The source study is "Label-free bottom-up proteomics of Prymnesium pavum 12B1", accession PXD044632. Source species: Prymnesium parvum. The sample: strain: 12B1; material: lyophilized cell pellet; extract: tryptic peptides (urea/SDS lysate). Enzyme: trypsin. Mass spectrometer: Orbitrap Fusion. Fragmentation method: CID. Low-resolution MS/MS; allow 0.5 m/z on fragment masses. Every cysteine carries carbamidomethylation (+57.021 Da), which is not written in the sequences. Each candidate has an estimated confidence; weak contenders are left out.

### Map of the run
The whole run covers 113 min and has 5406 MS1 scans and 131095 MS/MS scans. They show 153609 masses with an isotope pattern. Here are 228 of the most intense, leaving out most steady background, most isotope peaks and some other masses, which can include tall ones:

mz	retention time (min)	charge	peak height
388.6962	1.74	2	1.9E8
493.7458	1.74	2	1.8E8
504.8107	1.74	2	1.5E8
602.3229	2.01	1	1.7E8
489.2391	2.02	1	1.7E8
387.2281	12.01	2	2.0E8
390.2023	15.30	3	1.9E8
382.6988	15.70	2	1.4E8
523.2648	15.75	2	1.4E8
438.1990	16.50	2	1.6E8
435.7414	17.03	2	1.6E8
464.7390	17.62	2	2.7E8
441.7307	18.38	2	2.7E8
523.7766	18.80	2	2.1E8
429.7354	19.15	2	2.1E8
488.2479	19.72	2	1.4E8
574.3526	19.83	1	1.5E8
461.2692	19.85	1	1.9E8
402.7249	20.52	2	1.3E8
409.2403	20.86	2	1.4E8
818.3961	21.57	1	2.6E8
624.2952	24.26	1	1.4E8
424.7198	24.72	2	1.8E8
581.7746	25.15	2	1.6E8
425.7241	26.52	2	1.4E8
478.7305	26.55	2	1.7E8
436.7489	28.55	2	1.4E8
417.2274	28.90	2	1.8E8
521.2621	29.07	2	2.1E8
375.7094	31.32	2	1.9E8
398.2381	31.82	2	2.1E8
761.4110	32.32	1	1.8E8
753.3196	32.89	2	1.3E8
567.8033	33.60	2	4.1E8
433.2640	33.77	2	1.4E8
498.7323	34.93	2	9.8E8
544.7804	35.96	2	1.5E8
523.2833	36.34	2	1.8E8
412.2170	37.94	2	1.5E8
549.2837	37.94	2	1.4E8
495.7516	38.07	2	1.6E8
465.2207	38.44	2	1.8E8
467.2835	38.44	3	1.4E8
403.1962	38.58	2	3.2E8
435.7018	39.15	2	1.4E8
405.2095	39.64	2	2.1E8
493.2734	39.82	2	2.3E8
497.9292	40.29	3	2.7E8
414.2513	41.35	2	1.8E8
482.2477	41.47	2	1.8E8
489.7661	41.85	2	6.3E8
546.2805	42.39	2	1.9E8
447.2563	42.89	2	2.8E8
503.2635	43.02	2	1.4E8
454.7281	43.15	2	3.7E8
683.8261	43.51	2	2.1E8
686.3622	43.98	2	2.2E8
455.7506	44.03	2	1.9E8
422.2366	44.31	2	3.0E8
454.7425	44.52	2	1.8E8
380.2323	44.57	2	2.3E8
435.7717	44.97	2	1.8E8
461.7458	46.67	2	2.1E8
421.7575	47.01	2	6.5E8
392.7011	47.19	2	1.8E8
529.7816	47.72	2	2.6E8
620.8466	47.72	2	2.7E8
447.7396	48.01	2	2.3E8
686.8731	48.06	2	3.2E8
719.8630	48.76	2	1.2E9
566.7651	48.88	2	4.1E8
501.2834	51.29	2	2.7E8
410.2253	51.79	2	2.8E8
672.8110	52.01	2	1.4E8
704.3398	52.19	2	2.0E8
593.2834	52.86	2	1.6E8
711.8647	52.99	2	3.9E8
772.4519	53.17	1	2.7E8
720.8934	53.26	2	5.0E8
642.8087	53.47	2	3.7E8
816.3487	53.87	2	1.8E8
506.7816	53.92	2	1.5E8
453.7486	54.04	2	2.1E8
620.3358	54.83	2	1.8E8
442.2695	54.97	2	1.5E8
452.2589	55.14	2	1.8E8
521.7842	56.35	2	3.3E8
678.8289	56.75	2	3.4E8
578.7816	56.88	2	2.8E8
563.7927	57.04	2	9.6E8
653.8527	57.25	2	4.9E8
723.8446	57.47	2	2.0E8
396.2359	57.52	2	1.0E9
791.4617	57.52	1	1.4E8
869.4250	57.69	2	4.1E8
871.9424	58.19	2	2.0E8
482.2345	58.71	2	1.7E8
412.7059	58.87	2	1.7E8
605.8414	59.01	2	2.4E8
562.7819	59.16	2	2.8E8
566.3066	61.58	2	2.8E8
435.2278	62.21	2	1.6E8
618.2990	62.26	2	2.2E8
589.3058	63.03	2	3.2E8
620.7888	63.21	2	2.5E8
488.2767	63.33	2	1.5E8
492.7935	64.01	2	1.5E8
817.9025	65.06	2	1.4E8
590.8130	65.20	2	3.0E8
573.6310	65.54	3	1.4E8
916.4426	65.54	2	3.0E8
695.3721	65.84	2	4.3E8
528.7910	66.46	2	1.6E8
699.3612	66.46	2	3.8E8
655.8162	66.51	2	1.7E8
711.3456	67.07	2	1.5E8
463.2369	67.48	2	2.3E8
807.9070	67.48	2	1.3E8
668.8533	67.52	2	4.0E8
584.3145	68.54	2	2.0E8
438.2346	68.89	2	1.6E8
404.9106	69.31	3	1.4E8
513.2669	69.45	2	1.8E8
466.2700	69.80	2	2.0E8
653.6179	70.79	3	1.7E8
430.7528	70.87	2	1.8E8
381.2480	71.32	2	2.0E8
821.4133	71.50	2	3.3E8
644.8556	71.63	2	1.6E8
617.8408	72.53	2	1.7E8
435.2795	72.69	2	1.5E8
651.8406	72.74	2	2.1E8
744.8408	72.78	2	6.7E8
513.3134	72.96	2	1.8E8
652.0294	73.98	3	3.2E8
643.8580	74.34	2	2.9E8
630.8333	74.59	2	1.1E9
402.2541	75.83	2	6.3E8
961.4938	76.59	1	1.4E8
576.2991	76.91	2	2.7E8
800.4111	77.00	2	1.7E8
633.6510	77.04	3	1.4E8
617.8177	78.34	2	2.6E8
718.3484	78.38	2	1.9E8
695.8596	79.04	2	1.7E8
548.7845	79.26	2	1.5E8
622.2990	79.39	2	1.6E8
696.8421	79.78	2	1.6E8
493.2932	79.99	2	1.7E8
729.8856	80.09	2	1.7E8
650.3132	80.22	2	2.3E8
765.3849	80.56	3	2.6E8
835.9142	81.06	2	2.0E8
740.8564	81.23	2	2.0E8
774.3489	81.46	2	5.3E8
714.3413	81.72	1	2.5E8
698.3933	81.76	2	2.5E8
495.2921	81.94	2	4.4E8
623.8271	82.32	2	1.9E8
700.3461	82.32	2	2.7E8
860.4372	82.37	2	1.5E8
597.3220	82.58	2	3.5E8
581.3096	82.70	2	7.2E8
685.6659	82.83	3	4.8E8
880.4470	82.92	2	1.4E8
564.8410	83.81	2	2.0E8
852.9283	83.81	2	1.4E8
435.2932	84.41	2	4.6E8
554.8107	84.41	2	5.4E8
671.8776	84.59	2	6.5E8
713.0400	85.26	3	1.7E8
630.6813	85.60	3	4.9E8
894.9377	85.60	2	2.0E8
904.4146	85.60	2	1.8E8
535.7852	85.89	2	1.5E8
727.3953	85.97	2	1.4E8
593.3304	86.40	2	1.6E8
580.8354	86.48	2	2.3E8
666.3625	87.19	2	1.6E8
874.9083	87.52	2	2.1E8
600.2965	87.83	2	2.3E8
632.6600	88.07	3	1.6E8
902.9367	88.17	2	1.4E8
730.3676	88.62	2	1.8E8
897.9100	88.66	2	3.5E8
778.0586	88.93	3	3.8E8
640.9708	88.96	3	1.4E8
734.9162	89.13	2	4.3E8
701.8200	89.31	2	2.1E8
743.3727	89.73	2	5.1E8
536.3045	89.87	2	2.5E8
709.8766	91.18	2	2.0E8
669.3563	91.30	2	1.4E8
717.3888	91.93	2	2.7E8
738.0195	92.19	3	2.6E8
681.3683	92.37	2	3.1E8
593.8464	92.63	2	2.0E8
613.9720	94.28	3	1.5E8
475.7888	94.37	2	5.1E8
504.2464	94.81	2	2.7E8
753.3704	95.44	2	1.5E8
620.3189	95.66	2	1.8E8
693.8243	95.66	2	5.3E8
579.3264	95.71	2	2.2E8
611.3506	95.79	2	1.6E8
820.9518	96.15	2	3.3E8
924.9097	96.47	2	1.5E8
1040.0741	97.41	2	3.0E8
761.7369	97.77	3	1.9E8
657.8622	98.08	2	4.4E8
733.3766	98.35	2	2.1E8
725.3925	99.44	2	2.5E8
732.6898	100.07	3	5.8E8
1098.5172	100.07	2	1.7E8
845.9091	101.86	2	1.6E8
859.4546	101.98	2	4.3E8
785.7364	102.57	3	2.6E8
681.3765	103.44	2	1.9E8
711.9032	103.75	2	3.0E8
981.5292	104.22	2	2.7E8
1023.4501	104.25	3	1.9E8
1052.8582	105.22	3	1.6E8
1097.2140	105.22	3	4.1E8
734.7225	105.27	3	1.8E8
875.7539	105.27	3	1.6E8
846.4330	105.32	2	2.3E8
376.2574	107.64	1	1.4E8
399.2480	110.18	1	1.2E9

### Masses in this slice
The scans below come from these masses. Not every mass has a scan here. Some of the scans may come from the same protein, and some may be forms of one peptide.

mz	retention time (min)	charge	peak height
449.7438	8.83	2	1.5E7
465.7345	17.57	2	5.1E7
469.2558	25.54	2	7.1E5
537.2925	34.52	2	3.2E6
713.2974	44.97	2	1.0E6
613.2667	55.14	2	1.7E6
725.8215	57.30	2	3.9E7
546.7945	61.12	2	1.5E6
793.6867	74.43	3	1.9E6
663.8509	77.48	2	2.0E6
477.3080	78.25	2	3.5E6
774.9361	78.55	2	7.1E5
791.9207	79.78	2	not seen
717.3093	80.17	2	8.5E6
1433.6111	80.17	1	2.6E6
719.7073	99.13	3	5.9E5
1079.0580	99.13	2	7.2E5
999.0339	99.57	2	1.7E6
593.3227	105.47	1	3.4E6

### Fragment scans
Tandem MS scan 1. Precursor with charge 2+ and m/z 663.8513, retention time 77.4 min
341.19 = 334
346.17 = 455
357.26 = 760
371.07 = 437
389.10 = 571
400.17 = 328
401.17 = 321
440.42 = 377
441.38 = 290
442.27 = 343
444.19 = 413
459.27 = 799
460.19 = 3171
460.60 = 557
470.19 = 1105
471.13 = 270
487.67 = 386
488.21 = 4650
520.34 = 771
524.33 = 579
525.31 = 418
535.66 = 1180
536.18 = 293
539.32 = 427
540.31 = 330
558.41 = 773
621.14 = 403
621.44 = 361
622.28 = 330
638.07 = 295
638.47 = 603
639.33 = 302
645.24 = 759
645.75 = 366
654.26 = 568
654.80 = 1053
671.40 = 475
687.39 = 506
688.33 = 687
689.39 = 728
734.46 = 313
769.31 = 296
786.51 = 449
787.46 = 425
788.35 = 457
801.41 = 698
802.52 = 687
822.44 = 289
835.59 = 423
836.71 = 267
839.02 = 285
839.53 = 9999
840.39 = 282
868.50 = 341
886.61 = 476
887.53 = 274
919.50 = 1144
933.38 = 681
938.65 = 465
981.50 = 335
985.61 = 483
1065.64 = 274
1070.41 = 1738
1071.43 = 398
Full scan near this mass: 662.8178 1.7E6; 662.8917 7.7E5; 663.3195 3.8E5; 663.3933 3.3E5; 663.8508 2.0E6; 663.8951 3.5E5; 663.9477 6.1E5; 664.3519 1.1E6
Putative peptide: SDADVPAIVIGGGR
Probability correct: 90%
From: Uncharacterized protein (AB1Y20_018856, A0AB34JQX4)
What each peak is: 839.53 = y9 | 488.21 = b5 | 460.19 = a5 | 470.19 = b5-18 | 654.80 = precursor-18^2+ | 459.27 = y5 | 558.41 = y6 | 389.10 = b4 | 671.40 = y7 | 938.65 = y10 | 346.17 = y4 | 371.07 = b4-18 | 442.27 = y5-17 | 868.50 = b9 | 981.50 = b10 | 769.31 = b8 | 840.39 = y9 M+1 | 471.13 = b5-18 M+1

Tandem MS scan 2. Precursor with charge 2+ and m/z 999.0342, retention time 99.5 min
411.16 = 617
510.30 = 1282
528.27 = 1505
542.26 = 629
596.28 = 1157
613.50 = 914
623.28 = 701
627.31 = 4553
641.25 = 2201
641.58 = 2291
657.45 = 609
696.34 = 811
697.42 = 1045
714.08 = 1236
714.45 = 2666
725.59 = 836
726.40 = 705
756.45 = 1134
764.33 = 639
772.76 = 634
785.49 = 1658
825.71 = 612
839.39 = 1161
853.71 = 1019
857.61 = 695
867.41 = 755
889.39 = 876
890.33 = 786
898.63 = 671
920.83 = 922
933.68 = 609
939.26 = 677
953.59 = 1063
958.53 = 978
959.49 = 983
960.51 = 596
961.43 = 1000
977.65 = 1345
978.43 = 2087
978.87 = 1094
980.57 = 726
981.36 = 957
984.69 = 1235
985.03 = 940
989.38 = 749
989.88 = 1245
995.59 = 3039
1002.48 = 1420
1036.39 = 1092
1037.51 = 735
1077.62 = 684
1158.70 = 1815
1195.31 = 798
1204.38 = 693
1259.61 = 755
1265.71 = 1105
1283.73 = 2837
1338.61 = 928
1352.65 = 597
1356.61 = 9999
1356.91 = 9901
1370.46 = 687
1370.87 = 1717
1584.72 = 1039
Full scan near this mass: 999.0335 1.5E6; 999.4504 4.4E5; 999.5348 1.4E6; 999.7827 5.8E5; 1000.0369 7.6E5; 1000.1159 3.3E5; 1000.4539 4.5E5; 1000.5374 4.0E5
Putative peptide: AVLEDLPTYPLASPANVAR
Probability correct: 99%
From: Dihydroxyacetone kinase (AB1Y20_020571, A0AB34JXA3)
What each peak is: 1356.61 = y13 | 627.31 = y6 | 995.59 = y10 | 1283.73 = b12 | 714.45 = y7 | 641.58 = b6 | 1158.70 = y11 | 1370.87 = b13 | 785.49 = y8 | 528.27 = b5 | 1002.48 = b9 | 977.65 = y10-18 | 510.30 = b5-18 | 989.88 = precursor-18^2+ | 839.39 = b8 | 1265.71 = b12-18 | 697.42 = y7-17 | 1584.72 = y15 | 613.50 = a6 | 696.34 = y7-18 | 1259.61 = y12 | 623.28 = b6-18 | 857.61 = y16^2+ | 898.63 = y9 | 1352.65 = b13-18

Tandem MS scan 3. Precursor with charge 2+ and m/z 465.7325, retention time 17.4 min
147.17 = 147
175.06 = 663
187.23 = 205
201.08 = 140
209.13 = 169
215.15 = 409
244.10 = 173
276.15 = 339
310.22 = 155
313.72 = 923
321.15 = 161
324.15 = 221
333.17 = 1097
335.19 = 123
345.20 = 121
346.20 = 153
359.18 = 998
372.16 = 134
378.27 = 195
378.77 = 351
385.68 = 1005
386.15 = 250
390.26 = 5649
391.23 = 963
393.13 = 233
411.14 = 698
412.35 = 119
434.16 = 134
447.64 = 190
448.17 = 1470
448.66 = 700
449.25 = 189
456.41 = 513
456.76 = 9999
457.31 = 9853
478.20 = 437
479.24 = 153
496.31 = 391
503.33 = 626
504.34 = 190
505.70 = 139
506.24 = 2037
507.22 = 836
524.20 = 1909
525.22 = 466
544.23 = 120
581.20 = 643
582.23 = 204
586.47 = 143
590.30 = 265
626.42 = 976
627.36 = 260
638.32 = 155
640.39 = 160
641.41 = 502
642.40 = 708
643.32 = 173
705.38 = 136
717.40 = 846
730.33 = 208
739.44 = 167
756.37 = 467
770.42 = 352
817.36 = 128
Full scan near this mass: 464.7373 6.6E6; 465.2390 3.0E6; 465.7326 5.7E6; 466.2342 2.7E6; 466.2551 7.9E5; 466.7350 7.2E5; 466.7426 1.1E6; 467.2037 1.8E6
Putative peptide: QPDSLGGTR
Probability correct: 99%
From: Uncharacterized protein (AB1Y20_018466, A0AB34JNF3)
What each peak is: 456.76 = precursor-18^2+ | 390.26 = y4 | 524.20 = b5-17 | 333.17 = y3 | 391.23 = y4 M+1 | 411.14 = b4-17 | 175.06 = y1 | 581.20 = b6-17 | 503.33 = y5 | 756.37 = b8 | 525.22 = b5-17 M+1 | 276.15 = y2 | 590.30 = y6 | 324.15 = b3-17 | 582.23 = b6-17 M+1 | 504.34 = y5 M+1

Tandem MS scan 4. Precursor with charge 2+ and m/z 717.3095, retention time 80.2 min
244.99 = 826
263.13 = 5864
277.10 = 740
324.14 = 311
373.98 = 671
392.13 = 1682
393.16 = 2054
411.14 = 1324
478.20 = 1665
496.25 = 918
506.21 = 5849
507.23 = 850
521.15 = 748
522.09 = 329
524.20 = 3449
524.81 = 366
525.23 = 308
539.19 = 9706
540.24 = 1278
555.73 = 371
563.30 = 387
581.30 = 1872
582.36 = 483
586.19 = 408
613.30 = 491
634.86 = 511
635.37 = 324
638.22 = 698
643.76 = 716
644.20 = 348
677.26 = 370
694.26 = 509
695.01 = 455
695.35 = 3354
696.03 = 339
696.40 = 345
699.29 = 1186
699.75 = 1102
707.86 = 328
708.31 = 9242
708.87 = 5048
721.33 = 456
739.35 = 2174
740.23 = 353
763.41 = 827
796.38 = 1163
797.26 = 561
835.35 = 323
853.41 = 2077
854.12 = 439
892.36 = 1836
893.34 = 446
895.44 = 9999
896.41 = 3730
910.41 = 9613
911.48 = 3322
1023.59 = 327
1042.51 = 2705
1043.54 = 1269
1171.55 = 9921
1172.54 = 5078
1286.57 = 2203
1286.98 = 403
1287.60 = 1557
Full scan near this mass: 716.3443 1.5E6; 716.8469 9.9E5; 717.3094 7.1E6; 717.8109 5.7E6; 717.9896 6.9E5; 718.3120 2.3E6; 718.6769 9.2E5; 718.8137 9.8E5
Putative peptide: [-17.0265]-QPDSLGGTRFEDE
Probability correct: 99%
From: Uncharacterized protein (AB1Y20_018466, A0AB34JNF3)
What each peak is: 895.44 = b9 | 1171.55 = b11 | 539.19 = y4 | 910.41 = y8 | 708.31 = precursor-18^2+ | 263.13 = y2 | 506.21 = b5-18 | 1172.54 = b11 M+1 | 896.41 = b9 M+1 | 524.20 = b5 | 695.35 = y5 | 911.48 = y8 M+1 | 1042.51 = b10 | 1286.57 = b12 | 739.35 = b8 | 853.41 = y7 | 393.16 = b4-18 | 581.30 = b6 | 892.36 = y8-18 | 392.13 = y3 | 411.14 = b4 | 540.24 = y4 M+1 | 1043.54 = b10 M+1 | 796.38 = y6 | 496.25 = a5 | 521.15 = y4-18 | 643.76 = b12^2+ | 638.22 = b7 | 797.26 = y6 M+1 | 613.30 = y11^2+ | 582.36 = b6 M+1 | 721.33 = b8-18 | 563.30 = b6-18 | 555.73 = y10^2+ | 677.26 = y5-18 | 740.23 = b8 M+1 | 522.09 = y4-18 M+1 | 1023.59 = y9 | 835.35 = y7-18 | 324.14 = b3

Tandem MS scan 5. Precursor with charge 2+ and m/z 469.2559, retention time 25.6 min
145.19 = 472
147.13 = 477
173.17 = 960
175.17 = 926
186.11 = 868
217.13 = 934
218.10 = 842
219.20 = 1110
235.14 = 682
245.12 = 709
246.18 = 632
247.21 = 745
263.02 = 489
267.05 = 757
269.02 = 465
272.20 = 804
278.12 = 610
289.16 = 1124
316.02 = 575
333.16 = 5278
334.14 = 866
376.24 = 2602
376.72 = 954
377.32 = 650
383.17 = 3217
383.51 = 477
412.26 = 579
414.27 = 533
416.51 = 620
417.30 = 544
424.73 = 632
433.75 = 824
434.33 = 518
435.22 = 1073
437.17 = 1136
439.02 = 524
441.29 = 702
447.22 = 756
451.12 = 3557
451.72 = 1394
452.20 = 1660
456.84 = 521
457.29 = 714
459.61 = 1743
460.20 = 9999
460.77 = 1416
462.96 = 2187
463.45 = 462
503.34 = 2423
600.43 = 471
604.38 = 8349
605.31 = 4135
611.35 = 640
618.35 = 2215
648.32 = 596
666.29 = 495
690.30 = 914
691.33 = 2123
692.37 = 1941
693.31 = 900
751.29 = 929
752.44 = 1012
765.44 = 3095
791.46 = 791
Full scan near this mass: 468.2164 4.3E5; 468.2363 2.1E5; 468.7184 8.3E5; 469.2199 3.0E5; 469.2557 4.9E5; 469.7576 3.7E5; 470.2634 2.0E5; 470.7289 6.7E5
Putative peptide: SFVTAVSAR
Probability correct: 98%
From: Obg family GTPase CgtA (AB1Y20_015738, A0AB34K1A7)
What each peak is: 460.20 = precursor-18^2+ | 604.38 = y6 | 333.16 = y3 | 503.34 = y5 | 435.22 = b4 | 217.13 = b2-18 | 175.17 = y1 | 334.14 = b3 | 235.14 = b2 | 246.18 = y2 | 414.27 = y4-18

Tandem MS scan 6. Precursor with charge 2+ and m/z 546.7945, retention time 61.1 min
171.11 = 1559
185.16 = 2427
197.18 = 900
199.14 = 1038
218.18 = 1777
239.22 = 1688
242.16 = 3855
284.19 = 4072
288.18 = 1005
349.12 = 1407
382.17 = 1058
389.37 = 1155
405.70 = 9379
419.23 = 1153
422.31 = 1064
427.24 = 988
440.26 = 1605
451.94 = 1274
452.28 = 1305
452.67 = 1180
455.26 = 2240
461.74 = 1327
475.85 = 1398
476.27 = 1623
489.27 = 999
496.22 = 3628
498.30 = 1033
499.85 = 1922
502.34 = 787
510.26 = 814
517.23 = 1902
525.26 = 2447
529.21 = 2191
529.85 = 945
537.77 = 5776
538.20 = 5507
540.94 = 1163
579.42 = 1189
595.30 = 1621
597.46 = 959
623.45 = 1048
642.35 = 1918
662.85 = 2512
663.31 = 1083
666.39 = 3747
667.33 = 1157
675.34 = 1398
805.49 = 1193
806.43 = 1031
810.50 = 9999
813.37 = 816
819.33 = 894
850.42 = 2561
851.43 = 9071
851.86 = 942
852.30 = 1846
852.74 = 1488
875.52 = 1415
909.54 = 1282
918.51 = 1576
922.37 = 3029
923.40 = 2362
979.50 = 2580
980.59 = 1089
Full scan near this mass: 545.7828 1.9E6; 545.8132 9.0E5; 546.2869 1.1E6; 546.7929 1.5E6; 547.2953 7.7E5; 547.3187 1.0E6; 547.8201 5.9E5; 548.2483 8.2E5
Putative peptide: IGAGQAVFMAK
Probability correct: 99%
From: (S)-ureidoglycine aminohydrolase cupin domain-containing protein (AB1Y20_003278, A0AB34JED3)
What each peak is: 851.43 = y8 | 537.77 = precursor-18^2+ | 242.16 = b3 | 666.39 = y6 | 496.22 = y4 | 922.37 = y9 | 979.50 = y10 | 218.18 = y2 | 595.30 = y5 | 918.51 = a10 | 171.11 = b2 | 875.52 = b9 | 349.12 = y3 | 461.74 = y9^2+ | 579.42 = b7-18 | 667.33 = y6 M+1 | 980.59 = y10 M+1 | 498.30 = b6 | 427.24 = b5 | 597.46 = b7

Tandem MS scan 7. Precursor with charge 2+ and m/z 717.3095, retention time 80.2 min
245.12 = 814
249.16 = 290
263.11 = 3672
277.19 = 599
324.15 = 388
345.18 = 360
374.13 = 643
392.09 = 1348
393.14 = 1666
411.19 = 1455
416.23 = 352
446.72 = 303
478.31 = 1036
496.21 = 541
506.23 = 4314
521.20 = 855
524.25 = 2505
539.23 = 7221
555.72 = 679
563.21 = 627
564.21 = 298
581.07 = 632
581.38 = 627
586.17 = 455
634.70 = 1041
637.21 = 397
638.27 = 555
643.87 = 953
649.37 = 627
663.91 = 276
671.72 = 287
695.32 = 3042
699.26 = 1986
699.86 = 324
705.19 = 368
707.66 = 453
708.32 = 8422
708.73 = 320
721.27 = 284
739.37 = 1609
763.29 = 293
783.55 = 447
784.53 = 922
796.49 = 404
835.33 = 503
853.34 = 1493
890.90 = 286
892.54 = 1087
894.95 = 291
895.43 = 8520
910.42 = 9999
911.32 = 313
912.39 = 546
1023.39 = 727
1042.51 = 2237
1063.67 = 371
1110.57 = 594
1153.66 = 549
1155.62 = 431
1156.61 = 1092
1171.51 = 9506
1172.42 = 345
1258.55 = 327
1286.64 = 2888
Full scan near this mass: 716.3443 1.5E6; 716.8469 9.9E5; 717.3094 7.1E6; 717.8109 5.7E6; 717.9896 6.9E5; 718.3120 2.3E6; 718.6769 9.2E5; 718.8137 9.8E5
The same precursor as scan 4 and at about the same time. Recurring here: scan 4's y2, y3, y4, y5, y6, y7, y8 and y9.
Putative peptide: [-17.0265]-QPDSLGGTRFEDE
Probability correct: 99%
From: Uncharacterized protein (AB1Y20_018466, A0AB34JNF3)
What each peak is: 910.42 = y8 | 1171.51 = b11 | 895.43 = b9 | 708.32 = precursor-18^2+ | 539.23 = y4 | 506.23 = b5-18 | 263.11 = y2 | 695.32 = y5 | 1286.64 = b12 | 524.25 = b5 | 1042.51 = b10 | 393.14 = b4-18 | 739.37 = b8 | 853.34 = y7 | 411.19 = b4 | 392.09 = y3 | 643.87 = b12^2+ | 521.20 = y4-18 | 245.12 = y2-18 | 1023.39 = y9 | 374.13 = y3-18 | 563.21 = b6-18 | 581.38 = b6 | 1110.57 = y10 | 638.27 = b7 | 1153.66 = b11-18 | 496.21 = a5 | 835.33 = y7-18 | 796.49 = y6 | 324.15 = b3 | 1172.42 = b11 M+1 | 1258.55 = a12 | 911.32 = y8 M+1 | 721.27 = b8-18

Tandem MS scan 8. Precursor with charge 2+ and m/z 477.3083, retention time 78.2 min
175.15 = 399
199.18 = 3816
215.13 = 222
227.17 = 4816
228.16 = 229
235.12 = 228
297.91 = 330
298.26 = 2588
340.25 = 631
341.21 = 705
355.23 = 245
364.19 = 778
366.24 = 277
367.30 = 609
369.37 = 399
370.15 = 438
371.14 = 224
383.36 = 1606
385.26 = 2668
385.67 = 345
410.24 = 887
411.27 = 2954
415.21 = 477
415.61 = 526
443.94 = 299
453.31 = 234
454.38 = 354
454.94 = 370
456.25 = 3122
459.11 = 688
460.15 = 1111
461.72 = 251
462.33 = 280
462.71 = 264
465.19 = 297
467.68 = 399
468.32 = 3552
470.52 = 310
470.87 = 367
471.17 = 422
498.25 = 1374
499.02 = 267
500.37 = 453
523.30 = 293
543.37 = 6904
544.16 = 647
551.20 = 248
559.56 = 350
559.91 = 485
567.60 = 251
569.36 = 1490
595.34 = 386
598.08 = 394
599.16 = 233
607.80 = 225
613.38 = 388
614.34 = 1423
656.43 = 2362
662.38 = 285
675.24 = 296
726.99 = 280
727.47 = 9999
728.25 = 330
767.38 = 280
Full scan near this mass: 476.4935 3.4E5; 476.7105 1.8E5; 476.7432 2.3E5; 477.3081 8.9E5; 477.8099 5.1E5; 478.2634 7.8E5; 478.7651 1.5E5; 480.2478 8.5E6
Putative peptide: LLALSAPLR
Probability correct: 99%
From: Mitochondrial import receptor subunit TOM7 homolog (AB1Y20_003774, A0AB34J7K7)
What each peak is: 727.47 = y7 | 543.37 = y5 | 227.17 = b2 | 199.18 = a2 | 468.32 = precursor-18^2+ | 456.25 = y4 | 411.27 = b4 | 385.26 = y3 | 298.26 = b3 | 656.43 = y6 | 383.36 = a4 | 569.36 = b6 | 498.25 = b5 | 175.15 = y1

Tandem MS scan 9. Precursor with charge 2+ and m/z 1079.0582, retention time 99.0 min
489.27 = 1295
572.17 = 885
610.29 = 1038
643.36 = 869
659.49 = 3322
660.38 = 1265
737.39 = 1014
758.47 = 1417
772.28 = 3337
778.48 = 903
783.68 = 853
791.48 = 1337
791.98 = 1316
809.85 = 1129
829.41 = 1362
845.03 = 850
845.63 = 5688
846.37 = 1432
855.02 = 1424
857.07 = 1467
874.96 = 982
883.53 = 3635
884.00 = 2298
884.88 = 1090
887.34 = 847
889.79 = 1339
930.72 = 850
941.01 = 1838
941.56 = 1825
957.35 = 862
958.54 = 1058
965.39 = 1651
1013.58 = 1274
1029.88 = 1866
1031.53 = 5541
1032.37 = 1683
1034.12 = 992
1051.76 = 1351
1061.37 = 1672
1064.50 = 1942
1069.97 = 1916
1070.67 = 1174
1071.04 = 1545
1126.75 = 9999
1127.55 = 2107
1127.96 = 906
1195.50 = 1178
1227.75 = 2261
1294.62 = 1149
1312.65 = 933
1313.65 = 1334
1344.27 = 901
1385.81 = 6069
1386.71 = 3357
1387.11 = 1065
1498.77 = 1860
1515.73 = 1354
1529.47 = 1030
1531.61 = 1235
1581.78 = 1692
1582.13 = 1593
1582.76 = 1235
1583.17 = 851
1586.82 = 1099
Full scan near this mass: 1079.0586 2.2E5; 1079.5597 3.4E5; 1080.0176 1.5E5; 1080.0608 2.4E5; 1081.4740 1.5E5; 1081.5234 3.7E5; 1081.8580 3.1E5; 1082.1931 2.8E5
Putative peptide: FEDPSPVGTTPALSVGLSGGLR
Probability correct: 99%
From: (S)-ureidoglycine aminohydrolase cupin domain-containing protein (AB1Y20_003278, A0AB34JED3)
What each peak is: 1126.75 = y12 | 1385.81 = y15 | 845.63 = y9 | 1031.53 = b10 | 883.53 = y19^2+ | 1386.71 = y15 M+1 | 772.28 = b7 | 659.49 = y7 | 1227.75 = y13 | 1069.97 = precursor-18^2+ | 1029.88 = y11 | 1498.77 = b15 | 941.01 = y20^2+ | 1581.78 = y17 | 1032.37 = b10 M+1 | 758.47 = y8 | 829.41 = b8 | 791.48 = y17^2+ | 489.27 = b4 or y5 | 1013.58 = b10-18 | 660.38 = y7 M+1 | 1294.62 = b13-18 | 958.54 = y10 | 1312.65 = b13 | 930.72 = b9

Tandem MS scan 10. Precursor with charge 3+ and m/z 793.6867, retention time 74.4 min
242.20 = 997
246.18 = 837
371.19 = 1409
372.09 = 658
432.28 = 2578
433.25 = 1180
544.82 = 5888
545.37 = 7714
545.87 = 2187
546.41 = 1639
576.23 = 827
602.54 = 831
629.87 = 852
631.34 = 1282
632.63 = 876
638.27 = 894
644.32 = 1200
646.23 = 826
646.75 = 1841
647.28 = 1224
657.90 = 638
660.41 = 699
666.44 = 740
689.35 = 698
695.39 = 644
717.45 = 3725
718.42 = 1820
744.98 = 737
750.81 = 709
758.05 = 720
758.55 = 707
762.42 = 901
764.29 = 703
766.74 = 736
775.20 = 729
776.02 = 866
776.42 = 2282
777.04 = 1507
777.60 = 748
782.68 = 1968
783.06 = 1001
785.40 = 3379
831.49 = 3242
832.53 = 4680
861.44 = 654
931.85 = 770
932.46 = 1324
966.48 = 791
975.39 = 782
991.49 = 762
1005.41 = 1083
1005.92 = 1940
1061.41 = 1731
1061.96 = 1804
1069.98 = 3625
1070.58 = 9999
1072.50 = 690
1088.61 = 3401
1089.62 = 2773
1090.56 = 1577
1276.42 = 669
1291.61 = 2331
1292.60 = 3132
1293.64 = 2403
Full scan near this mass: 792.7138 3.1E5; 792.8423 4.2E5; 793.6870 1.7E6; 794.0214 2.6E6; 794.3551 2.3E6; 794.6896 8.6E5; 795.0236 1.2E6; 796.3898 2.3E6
Putative peptide: IQEFFGHASCNPCNGDISVAR
Probability correct: 99%
From: (S)-ureidoglycine aminohydrolase cupin domain-containing protein (AB1Y20_003278, A0AB34JED3)
What each peak is: 545.37 = y5 | 544.82 = y10^2+ | 717.45 = y7 | 1088.61 = y10 | 831.49 = y8 | 1089.62 = y10 M+1 | 432.28 = y4 | 1291.61 = b11 | 646.75 = b11^2+ | 718.42 = y7 M+1 | 371.19 = b3 | 647.28 = b5-18 | 1005.41 = y18^2+ | 242.20 = b2 | 246.18 = y2 | 991.49 = y9 | 660.41 = y6

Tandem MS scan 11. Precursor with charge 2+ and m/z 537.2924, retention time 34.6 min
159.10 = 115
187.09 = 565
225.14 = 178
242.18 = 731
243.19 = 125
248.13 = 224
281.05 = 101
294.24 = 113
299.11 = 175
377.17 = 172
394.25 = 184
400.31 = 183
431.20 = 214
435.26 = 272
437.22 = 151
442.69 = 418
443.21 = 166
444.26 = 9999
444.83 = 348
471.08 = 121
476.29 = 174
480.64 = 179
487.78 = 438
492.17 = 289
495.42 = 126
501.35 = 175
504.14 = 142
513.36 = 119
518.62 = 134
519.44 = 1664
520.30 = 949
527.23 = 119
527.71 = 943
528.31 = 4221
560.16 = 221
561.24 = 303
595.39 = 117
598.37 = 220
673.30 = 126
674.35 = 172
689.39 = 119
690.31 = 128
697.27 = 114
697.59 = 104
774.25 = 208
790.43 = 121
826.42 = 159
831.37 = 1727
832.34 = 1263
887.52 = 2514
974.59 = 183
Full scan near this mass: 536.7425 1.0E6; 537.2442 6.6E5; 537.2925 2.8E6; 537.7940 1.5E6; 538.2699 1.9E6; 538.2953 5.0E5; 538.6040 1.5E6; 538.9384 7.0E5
Putative peptide: VSPTNVVETK
Probability correct: 99%
From: (S)-ureidoglycine aminohydrolase cupin domain-containing protein (AB1Y20_003278, A0AB34JED3)
What each peak is: 444.26 = y8^2+ | 528.31 = precursor-18^2+ | 887.52 = y8 | 187.09 = b2 | 487.78 = y9^2+ | 435.26 = y8-18^2+ | 248.13 = y2 | 598.37 = b6

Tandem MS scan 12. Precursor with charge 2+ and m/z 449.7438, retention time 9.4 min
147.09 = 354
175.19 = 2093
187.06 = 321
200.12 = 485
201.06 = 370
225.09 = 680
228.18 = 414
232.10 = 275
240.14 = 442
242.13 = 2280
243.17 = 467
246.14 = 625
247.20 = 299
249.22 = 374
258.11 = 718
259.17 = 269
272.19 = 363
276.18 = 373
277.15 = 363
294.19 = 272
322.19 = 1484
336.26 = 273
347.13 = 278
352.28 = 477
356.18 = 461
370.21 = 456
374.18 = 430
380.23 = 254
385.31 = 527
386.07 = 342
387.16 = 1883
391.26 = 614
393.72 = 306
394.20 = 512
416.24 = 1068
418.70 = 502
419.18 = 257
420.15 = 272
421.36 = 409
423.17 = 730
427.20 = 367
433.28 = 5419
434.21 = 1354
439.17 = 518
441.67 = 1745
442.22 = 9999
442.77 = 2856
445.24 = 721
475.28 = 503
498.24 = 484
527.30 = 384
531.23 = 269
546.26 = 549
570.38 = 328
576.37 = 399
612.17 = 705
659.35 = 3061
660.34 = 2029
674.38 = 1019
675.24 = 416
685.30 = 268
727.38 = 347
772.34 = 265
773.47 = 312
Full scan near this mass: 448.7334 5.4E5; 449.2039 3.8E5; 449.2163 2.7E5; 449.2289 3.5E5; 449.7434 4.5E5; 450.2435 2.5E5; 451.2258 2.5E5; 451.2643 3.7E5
Putative peptide: no reliable match

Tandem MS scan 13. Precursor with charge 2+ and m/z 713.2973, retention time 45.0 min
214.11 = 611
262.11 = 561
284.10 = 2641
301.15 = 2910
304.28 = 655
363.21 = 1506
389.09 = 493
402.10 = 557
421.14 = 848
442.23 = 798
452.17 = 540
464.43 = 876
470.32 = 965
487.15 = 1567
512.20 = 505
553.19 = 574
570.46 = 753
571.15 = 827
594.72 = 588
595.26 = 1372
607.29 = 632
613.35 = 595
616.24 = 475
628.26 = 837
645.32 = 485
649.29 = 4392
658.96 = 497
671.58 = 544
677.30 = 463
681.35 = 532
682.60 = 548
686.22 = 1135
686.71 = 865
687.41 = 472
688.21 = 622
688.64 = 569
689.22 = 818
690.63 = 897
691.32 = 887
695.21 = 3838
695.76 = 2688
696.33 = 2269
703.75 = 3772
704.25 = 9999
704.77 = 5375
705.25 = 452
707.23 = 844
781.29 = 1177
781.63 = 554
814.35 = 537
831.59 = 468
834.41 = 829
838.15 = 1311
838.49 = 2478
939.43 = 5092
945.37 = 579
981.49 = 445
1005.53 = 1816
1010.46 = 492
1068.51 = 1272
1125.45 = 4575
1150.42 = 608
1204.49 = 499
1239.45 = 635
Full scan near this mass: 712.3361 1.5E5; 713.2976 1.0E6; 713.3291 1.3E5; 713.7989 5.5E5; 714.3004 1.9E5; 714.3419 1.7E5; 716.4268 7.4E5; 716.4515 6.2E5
Putative peptide: WNGETGADMTTDK
Probability correct: 99%
From: Palmitoyl-protein thioesterase 1 (AB1Y20_023224, A0AB34JGC8)
What each peak is: 704.25 = precursor-18^2+ | 939.43 = y9 | 1125.45 = y11 | 301.15 = b2 | 284.10 = b2-17 | 838.49 = y8 | 487.15 = b4 | 363.21 = y3 | 595.26 = y5 | 1068.51 = y10 | 781.29 = y7 | 470.32 = y9^2+ or b4-17 | 464.43 = y4 | 628.26 = b6-17 | 571.15 = b5-17 | 1239.45 = y12 | 945.37 = b9-17 | 262.11 = y2 | 814.35 = b8-17 | 645.32 = b6

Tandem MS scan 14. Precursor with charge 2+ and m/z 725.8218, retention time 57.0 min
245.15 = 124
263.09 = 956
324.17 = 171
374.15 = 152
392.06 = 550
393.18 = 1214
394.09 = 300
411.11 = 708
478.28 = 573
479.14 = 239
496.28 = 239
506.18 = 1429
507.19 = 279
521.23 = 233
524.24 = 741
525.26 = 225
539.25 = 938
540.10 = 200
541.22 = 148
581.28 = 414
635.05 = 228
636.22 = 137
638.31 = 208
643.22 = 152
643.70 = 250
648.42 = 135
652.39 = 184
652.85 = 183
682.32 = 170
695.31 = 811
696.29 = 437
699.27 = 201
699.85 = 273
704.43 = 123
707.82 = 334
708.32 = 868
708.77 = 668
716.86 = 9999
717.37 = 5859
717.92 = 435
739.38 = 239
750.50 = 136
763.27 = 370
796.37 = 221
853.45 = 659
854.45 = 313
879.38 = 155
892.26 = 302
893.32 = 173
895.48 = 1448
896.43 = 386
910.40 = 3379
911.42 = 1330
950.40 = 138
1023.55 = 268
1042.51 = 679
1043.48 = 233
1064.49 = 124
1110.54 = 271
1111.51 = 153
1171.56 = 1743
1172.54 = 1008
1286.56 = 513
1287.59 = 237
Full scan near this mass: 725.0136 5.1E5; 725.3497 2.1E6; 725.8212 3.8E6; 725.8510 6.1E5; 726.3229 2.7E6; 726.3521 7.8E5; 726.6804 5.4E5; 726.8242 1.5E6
Relative to scan 4, the neutral mass is about 17.02 Da heavier. Shared peaks include that scan's y2, y3, y4, y5, y6, y7, y8 and y9.
Putative peptide: QPDSLGGTRFEDE
Probability correct: 99%
From: Uncharacterized protein (AB1Y20_018466, A0AB34JNF3)
What each peak is: 716.86 = precursor-18^2+ | 910.40 = y8 | 1171.56 = b11-17 | 895.48 = b9-17 | 911.42 = y8 M+1 | 1172.54 = b11-17 M+1 | 263.09 = y2 | 539.25 = y4 | 695.31 = y5 | 524.24 = b5-17 | 411.11 = b4-17 | 1042.51 = b10-17 | 853.45 = y7 | 392.06 = y3 | 1286.56 = b12-17 | 696.29 = y5 M+1 | 581.28 = b6-17 | 896.43 = b9-17 M+1 | 854.45 = y7 M+1 | 1110.54 = y10 | 1023.55 = y9 | 739.38 = b8-17 | 1287.59 = b12-17 M+1 | 521.23 = y4-18 | 1043.48 = b10-17 M+1 | 525.26 = b5-17 M+1 | 796.37 = y6 | 638.31 = b7-17 | 540.10 = y4 M+1 | 324.17 = b3-17 | 1111.51 = y10 M+1

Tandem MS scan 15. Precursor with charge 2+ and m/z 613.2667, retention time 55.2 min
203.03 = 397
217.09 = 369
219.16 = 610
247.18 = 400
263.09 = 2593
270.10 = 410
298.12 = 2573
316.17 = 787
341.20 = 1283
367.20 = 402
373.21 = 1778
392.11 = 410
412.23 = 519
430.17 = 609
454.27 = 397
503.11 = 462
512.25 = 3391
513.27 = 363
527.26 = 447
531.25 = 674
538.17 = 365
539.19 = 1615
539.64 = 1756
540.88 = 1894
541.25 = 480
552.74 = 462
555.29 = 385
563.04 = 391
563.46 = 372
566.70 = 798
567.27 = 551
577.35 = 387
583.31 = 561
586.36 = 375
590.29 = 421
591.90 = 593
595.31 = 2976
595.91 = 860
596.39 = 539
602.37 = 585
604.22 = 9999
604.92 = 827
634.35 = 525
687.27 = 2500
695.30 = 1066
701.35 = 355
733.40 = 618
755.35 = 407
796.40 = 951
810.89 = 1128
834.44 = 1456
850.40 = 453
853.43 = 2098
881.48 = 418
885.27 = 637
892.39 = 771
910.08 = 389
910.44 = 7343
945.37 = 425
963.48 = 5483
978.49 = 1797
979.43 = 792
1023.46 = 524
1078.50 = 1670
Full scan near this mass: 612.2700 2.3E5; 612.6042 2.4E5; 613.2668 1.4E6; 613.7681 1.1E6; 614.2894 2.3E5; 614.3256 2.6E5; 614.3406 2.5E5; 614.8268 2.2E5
Against scan 14, this peptide measures about 225.11 Da lighter. Shared peaks include scan 14's y2, y3, y4, y5, y6, y7, y8 and y9.
Putative peptide: DSLGGTRFEDE
Probability correct: 99%
From: Uncharacterized protein (AB1Y20_018466, A0AB34JNF3)
What each peak is: 604.22 = precursor-18^2+ | 910.44 = y8 | 963.48 = b9 | 512.25 = y9^2+ | 263.09 = y2 | 298.12 = b3-18 | 687.27 = b7 | 853.43 = y7 | 373.21 = b4 | 1078.50 = b10 | 539.19 = y4 | 834.44 = b8 | 695.30 = y5 | 796.40 = y6 | 316.17 = b3 | 892.39 = y8-18 | 531.25 = b6 | 430.17 = b5 | 1023.46 = y9 | 412.23 = b5-18 | 945.37 = b9-18 | 392.11 = y3 | 203.03 = b2

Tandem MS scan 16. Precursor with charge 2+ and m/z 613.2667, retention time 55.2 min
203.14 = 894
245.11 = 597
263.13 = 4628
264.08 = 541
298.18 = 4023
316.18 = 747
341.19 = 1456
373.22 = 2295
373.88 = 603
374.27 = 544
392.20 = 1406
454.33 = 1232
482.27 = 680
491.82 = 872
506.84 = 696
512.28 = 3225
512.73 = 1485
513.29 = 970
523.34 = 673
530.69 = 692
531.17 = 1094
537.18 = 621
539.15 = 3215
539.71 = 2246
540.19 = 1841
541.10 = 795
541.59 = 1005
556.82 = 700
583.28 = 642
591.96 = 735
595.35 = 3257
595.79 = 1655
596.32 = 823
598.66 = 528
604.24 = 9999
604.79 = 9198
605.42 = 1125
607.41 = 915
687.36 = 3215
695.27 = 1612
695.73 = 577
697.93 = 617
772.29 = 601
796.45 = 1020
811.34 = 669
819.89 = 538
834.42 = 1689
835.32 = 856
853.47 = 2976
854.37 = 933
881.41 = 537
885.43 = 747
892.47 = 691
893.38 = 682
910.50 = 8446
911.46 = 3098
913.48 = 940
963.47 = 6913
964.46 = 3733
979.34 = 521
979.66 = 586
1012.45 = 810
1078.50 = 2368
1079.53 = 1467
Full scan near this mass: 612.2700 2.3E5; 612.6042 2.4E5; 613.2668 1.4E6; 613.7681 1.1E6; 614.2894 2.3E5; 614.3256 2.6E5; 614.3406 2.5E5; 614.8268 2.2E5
The same precursor as scan 15 and at about the same time. Shared peaks include scan 15's y2, y3, y4, y5, y6, y7, y8 and y9^2+.
Putative peptide: DSLGGTRFEDE
Probability correct: 99%
From: Uncharacterized protein (AB1Y20_018466, A0AB34JNF3)
What each peak is: 604.24 = precursor-18^2+ | 910.50 = y8 | 963.47 = b9 | 263.13 = y2 | 298.18 = b3-18 | 964.46 = b9 M+1 | 512.28 = y9^2+ | 539.15 = y4 | 687.36 = b7 | 911.46 = y8 M+1 | 853.47 = y7 | 1078.50 = b10 | 373.22 = b4 | 539.71 = b10^2+ | 834.42 = b8 | 695.27 = y5 | 1079.53 = b10 M+1 | 392.20 = y3 | 531.17 = b6 | 796.45 = y6 | 854.37 = y7 M+1 | 203.14 = b2 | 835.32 = b8 M+1 | 316.18 = b3 | 892.47 = y8-18 | 482.27 = b9^2+ | 245.11 = y2-18

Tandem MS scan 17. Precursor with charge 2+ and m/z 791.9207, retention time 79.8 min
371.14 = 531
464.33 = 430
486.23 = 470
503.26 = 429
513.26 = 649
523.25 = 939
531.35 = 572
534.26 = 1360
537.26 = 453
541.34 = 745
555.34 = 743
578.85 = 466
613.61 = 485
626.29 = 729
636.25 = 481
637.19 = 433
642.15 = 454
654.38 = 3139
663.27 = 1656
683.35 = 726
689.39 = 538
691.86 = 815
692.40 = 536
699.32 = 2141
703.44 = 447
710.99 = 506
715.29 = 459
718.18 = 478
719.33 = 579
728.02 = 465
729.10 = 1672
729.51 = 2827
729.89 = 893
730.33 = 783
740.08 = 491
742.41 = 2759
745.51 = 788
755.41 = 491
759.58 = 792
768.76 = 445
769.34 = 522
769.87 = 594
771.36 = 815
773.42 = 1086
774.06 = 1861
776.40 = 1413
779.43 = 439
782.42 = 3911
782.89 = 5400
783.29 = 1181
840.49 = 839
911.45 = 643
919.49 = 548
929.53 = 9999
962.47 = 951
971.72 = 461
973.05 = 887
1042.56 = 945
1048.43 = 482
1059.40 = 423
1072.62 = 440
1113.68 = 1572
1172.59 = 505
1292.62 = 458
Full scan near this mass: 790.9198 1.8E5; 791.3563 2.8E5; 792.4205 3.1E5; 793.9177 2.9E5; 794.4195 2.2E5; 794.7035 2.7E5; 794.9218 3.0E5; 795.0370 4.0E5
Putative peptide: VPGSEALPETVLSQR
Probability correct: 90%
From: histone acetyltransferase (AB1Y20_004880, A0AB34IXX2)
What each peak is: 929.53 = y8 | 782.89 = precursor-18^2+ | 654.38 = b7 | 742.41 = y14^2+ | 1113.68 = y10 | 1042.56 = y9 | 523.25 = b6-18 | 541.34 = b6 | 513.26 = a6 | 911.45 = y8-18 | 636.25 = b7-18 | 486.23 = y4-17 | 703.44 = y6 | 503.26 = y4

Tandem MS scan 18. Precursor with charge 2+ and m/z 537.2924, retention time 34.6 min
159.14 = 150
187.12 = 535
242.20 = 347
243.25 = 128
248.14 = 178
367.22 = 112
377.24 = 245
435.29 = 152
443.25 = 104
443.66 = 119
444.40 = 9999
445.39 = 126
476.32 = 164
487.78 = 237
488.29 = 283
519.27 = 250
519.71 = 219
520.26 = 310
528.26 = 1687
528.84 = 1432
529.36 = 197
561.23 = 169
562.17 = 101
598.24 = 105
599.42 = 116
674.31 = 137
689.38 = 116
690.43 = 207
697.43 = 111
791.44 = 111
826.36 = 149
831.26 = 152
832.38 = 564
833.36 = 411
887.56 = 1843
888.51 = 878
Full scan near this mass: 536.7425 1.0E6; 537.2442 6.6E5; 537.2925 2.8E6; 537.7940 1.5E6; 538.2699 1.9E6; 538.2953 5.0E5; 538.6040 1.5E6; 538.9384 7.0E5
The same precursor as scan 11 and at about the same time. The peaks in common include scan 11's b2, y2, y8, y8^2+ and y9^2+.
Putative peptide: VSPTNVVETK
Probability correct: 99%
From: (S)-ureidoglycine aminohydrolase cupin domain-containing protein (AB1Y20_003278, A0AB34JED3)
What each peak is: 444.40 = y8^2+ | 887.56 = y8 | 528.26 = precursor-18^2+ | 888.51 = y8 M+1 | 187.12 = b2 | 377.24 = y3 | 487.78 = y9^2+ | 248.14 = y2 | 476.32 = y4 | 697.43 = b7

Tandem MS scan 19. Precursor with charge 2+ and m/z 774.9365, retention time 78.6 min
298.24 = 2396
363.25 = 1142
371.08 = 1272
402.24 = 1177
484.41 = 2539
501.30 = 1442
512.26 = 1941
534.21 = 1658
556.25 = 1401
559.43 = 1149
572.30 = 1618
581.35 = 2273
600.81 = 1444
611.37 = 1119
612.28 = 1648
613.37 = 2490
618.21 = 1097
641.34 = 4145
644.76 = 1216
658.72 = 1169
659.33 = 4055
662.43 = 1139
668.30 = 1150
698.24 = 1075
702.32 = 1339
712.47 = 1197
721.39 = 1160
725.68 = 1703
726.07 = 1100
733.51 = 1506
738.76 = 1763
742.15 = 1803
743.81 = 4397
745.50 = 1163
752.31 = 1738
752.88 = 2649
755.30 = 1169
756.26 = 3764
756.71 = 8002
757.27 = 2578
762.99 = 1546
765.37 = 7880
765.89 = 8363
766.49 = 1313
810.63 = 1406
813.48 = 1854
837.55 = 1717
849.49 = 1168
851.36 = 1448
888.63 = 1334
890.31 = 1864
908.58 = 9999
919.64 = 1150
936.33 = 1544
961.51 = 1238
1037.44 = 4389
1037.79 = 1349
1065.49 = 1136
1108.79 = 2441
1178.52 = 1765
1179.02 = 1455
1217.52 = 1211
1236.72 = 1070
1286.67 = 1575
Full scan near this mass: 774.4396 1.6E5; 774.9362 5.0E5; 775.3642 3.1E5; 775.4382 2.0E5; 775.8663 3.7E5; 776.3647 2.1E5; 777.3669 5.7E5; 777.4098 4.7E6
Putative peptide: LAQQAEPVVELPVR
Probability correct: 99%
From: PABC domain-containing protein (AB1Y20_001786, A0AB34K961)
What each peak is: 908.58 = y8 | 765.89 = precursor-18^2+ | 1037.44 = y9 | 641.34 = b6 | 484.41 = y4 | 613.37 = y5 | 1108.79 = y10 | 512.26 = b5 | 1178.52 = b11 | 837.55 = b8 | 371.08 = y3 | 712.47 = y6 | 721.39 = b7-17 | 1065.49 = b10 | 1236.72 = y11

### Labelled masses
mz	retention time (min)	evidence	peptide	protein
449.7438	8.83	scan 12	unknown	-
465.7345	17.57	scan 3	QPDSLGGTR	Uncharacterized protein (A0AB34JNF3)
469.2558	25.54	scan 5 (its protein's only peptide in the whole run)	SFVTAVSAR	Obg family GTPase CgtA (A0AB34K1A7) (rests on one peptide)
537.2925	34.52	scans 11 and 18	VSPTNVVETK	(S)-ureidoglycine aminohydrolase cupin domain-containing protein (A0AB34JED3)
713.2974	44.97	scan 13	WNGETGADMTTDK	Palmitoyl-protein thioesterase 1 (A0AB34JGC8)
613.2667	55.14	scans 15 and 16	DSLGGTRFEDE	Uncharacterized protein (A0AB34JNF3)
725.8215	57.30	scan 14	QPDSLGGTRFEDE	Uncharacterized protein (A0AB34JNF3)
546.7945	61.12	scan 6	IGAGQAVFMAK	(S)-ureidoglycine aminohydrolase cupin domain-containing protein (A0AB34JED3)
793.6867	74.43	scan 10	IQEFFGHASCNPCNGDISVAR	(S)-ureidoglycine aminohydrolase cupin domain-containing protein (A0AB34JED3)
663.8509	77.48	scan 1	SDADVPAIVIGGGR	Uncharacterized protein (A0AB34JQX4)
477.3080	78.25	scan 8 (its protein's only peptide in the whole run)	LLALSAPLR	Mitochondrial import receptor subunit TOM7 homolog (A0AB34J7K7) (rests on one peptide)
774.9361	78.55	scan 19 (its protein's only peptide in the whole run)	LAQQAEPVVELPVR	PABC domain-containing protein (A0AB34K961) (rests on one peptide)
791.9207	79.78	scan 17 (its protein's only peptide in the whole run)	VPGSEALPETVLSQR	histone acetyltransferase (A0AB34IXX2) (rests on one peptide)
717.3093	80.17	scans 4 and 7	[-17.0265]-QPDSLGGTRFEDE	Uncharacterized protein (A0AB34JNF3)
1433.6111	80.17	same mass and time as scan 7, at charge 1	[-17.0265]-QPDSLGGTRFEDE	Uncharacterized protein (A0AB34JNF3)
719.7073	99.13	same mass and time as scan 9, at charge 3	FEDPSPVGTTPALSVGLSGGLR	(S)-ureidoglycine aminohydrolase cupin domain-containing protein (A0AB34JED3)
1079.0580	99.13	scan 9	FEDPSPVGTTPALSVGLSGGLR	(S)-ureidoglycine aminohydrolase cupin domain-containing protein (A0AB34JED3)
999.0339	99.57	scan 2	AVLEDLPTYPLASPANVAR	Dihydroxyacetone kinase (A0AB34JXA3)
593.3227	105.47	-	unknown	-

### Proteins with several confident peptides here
- Scans 3, 4, 7, 14, 15 and 16: 3 peptides of Uncharacterized protein (AB1Y20_018466, A0AB34JNF3). These scans cover residues 103-115 of its 115 residues.
- Scans 6, 9, 10, 11 and 18: 4 peptides of (S)-ureidoglycine aminohydrolase cupin domain-containing protein (AB1Y20_003278, A0AB34JED3). These scans cover residues 5-14, 18-38, 77-87 and 206-227 of its 303 residues.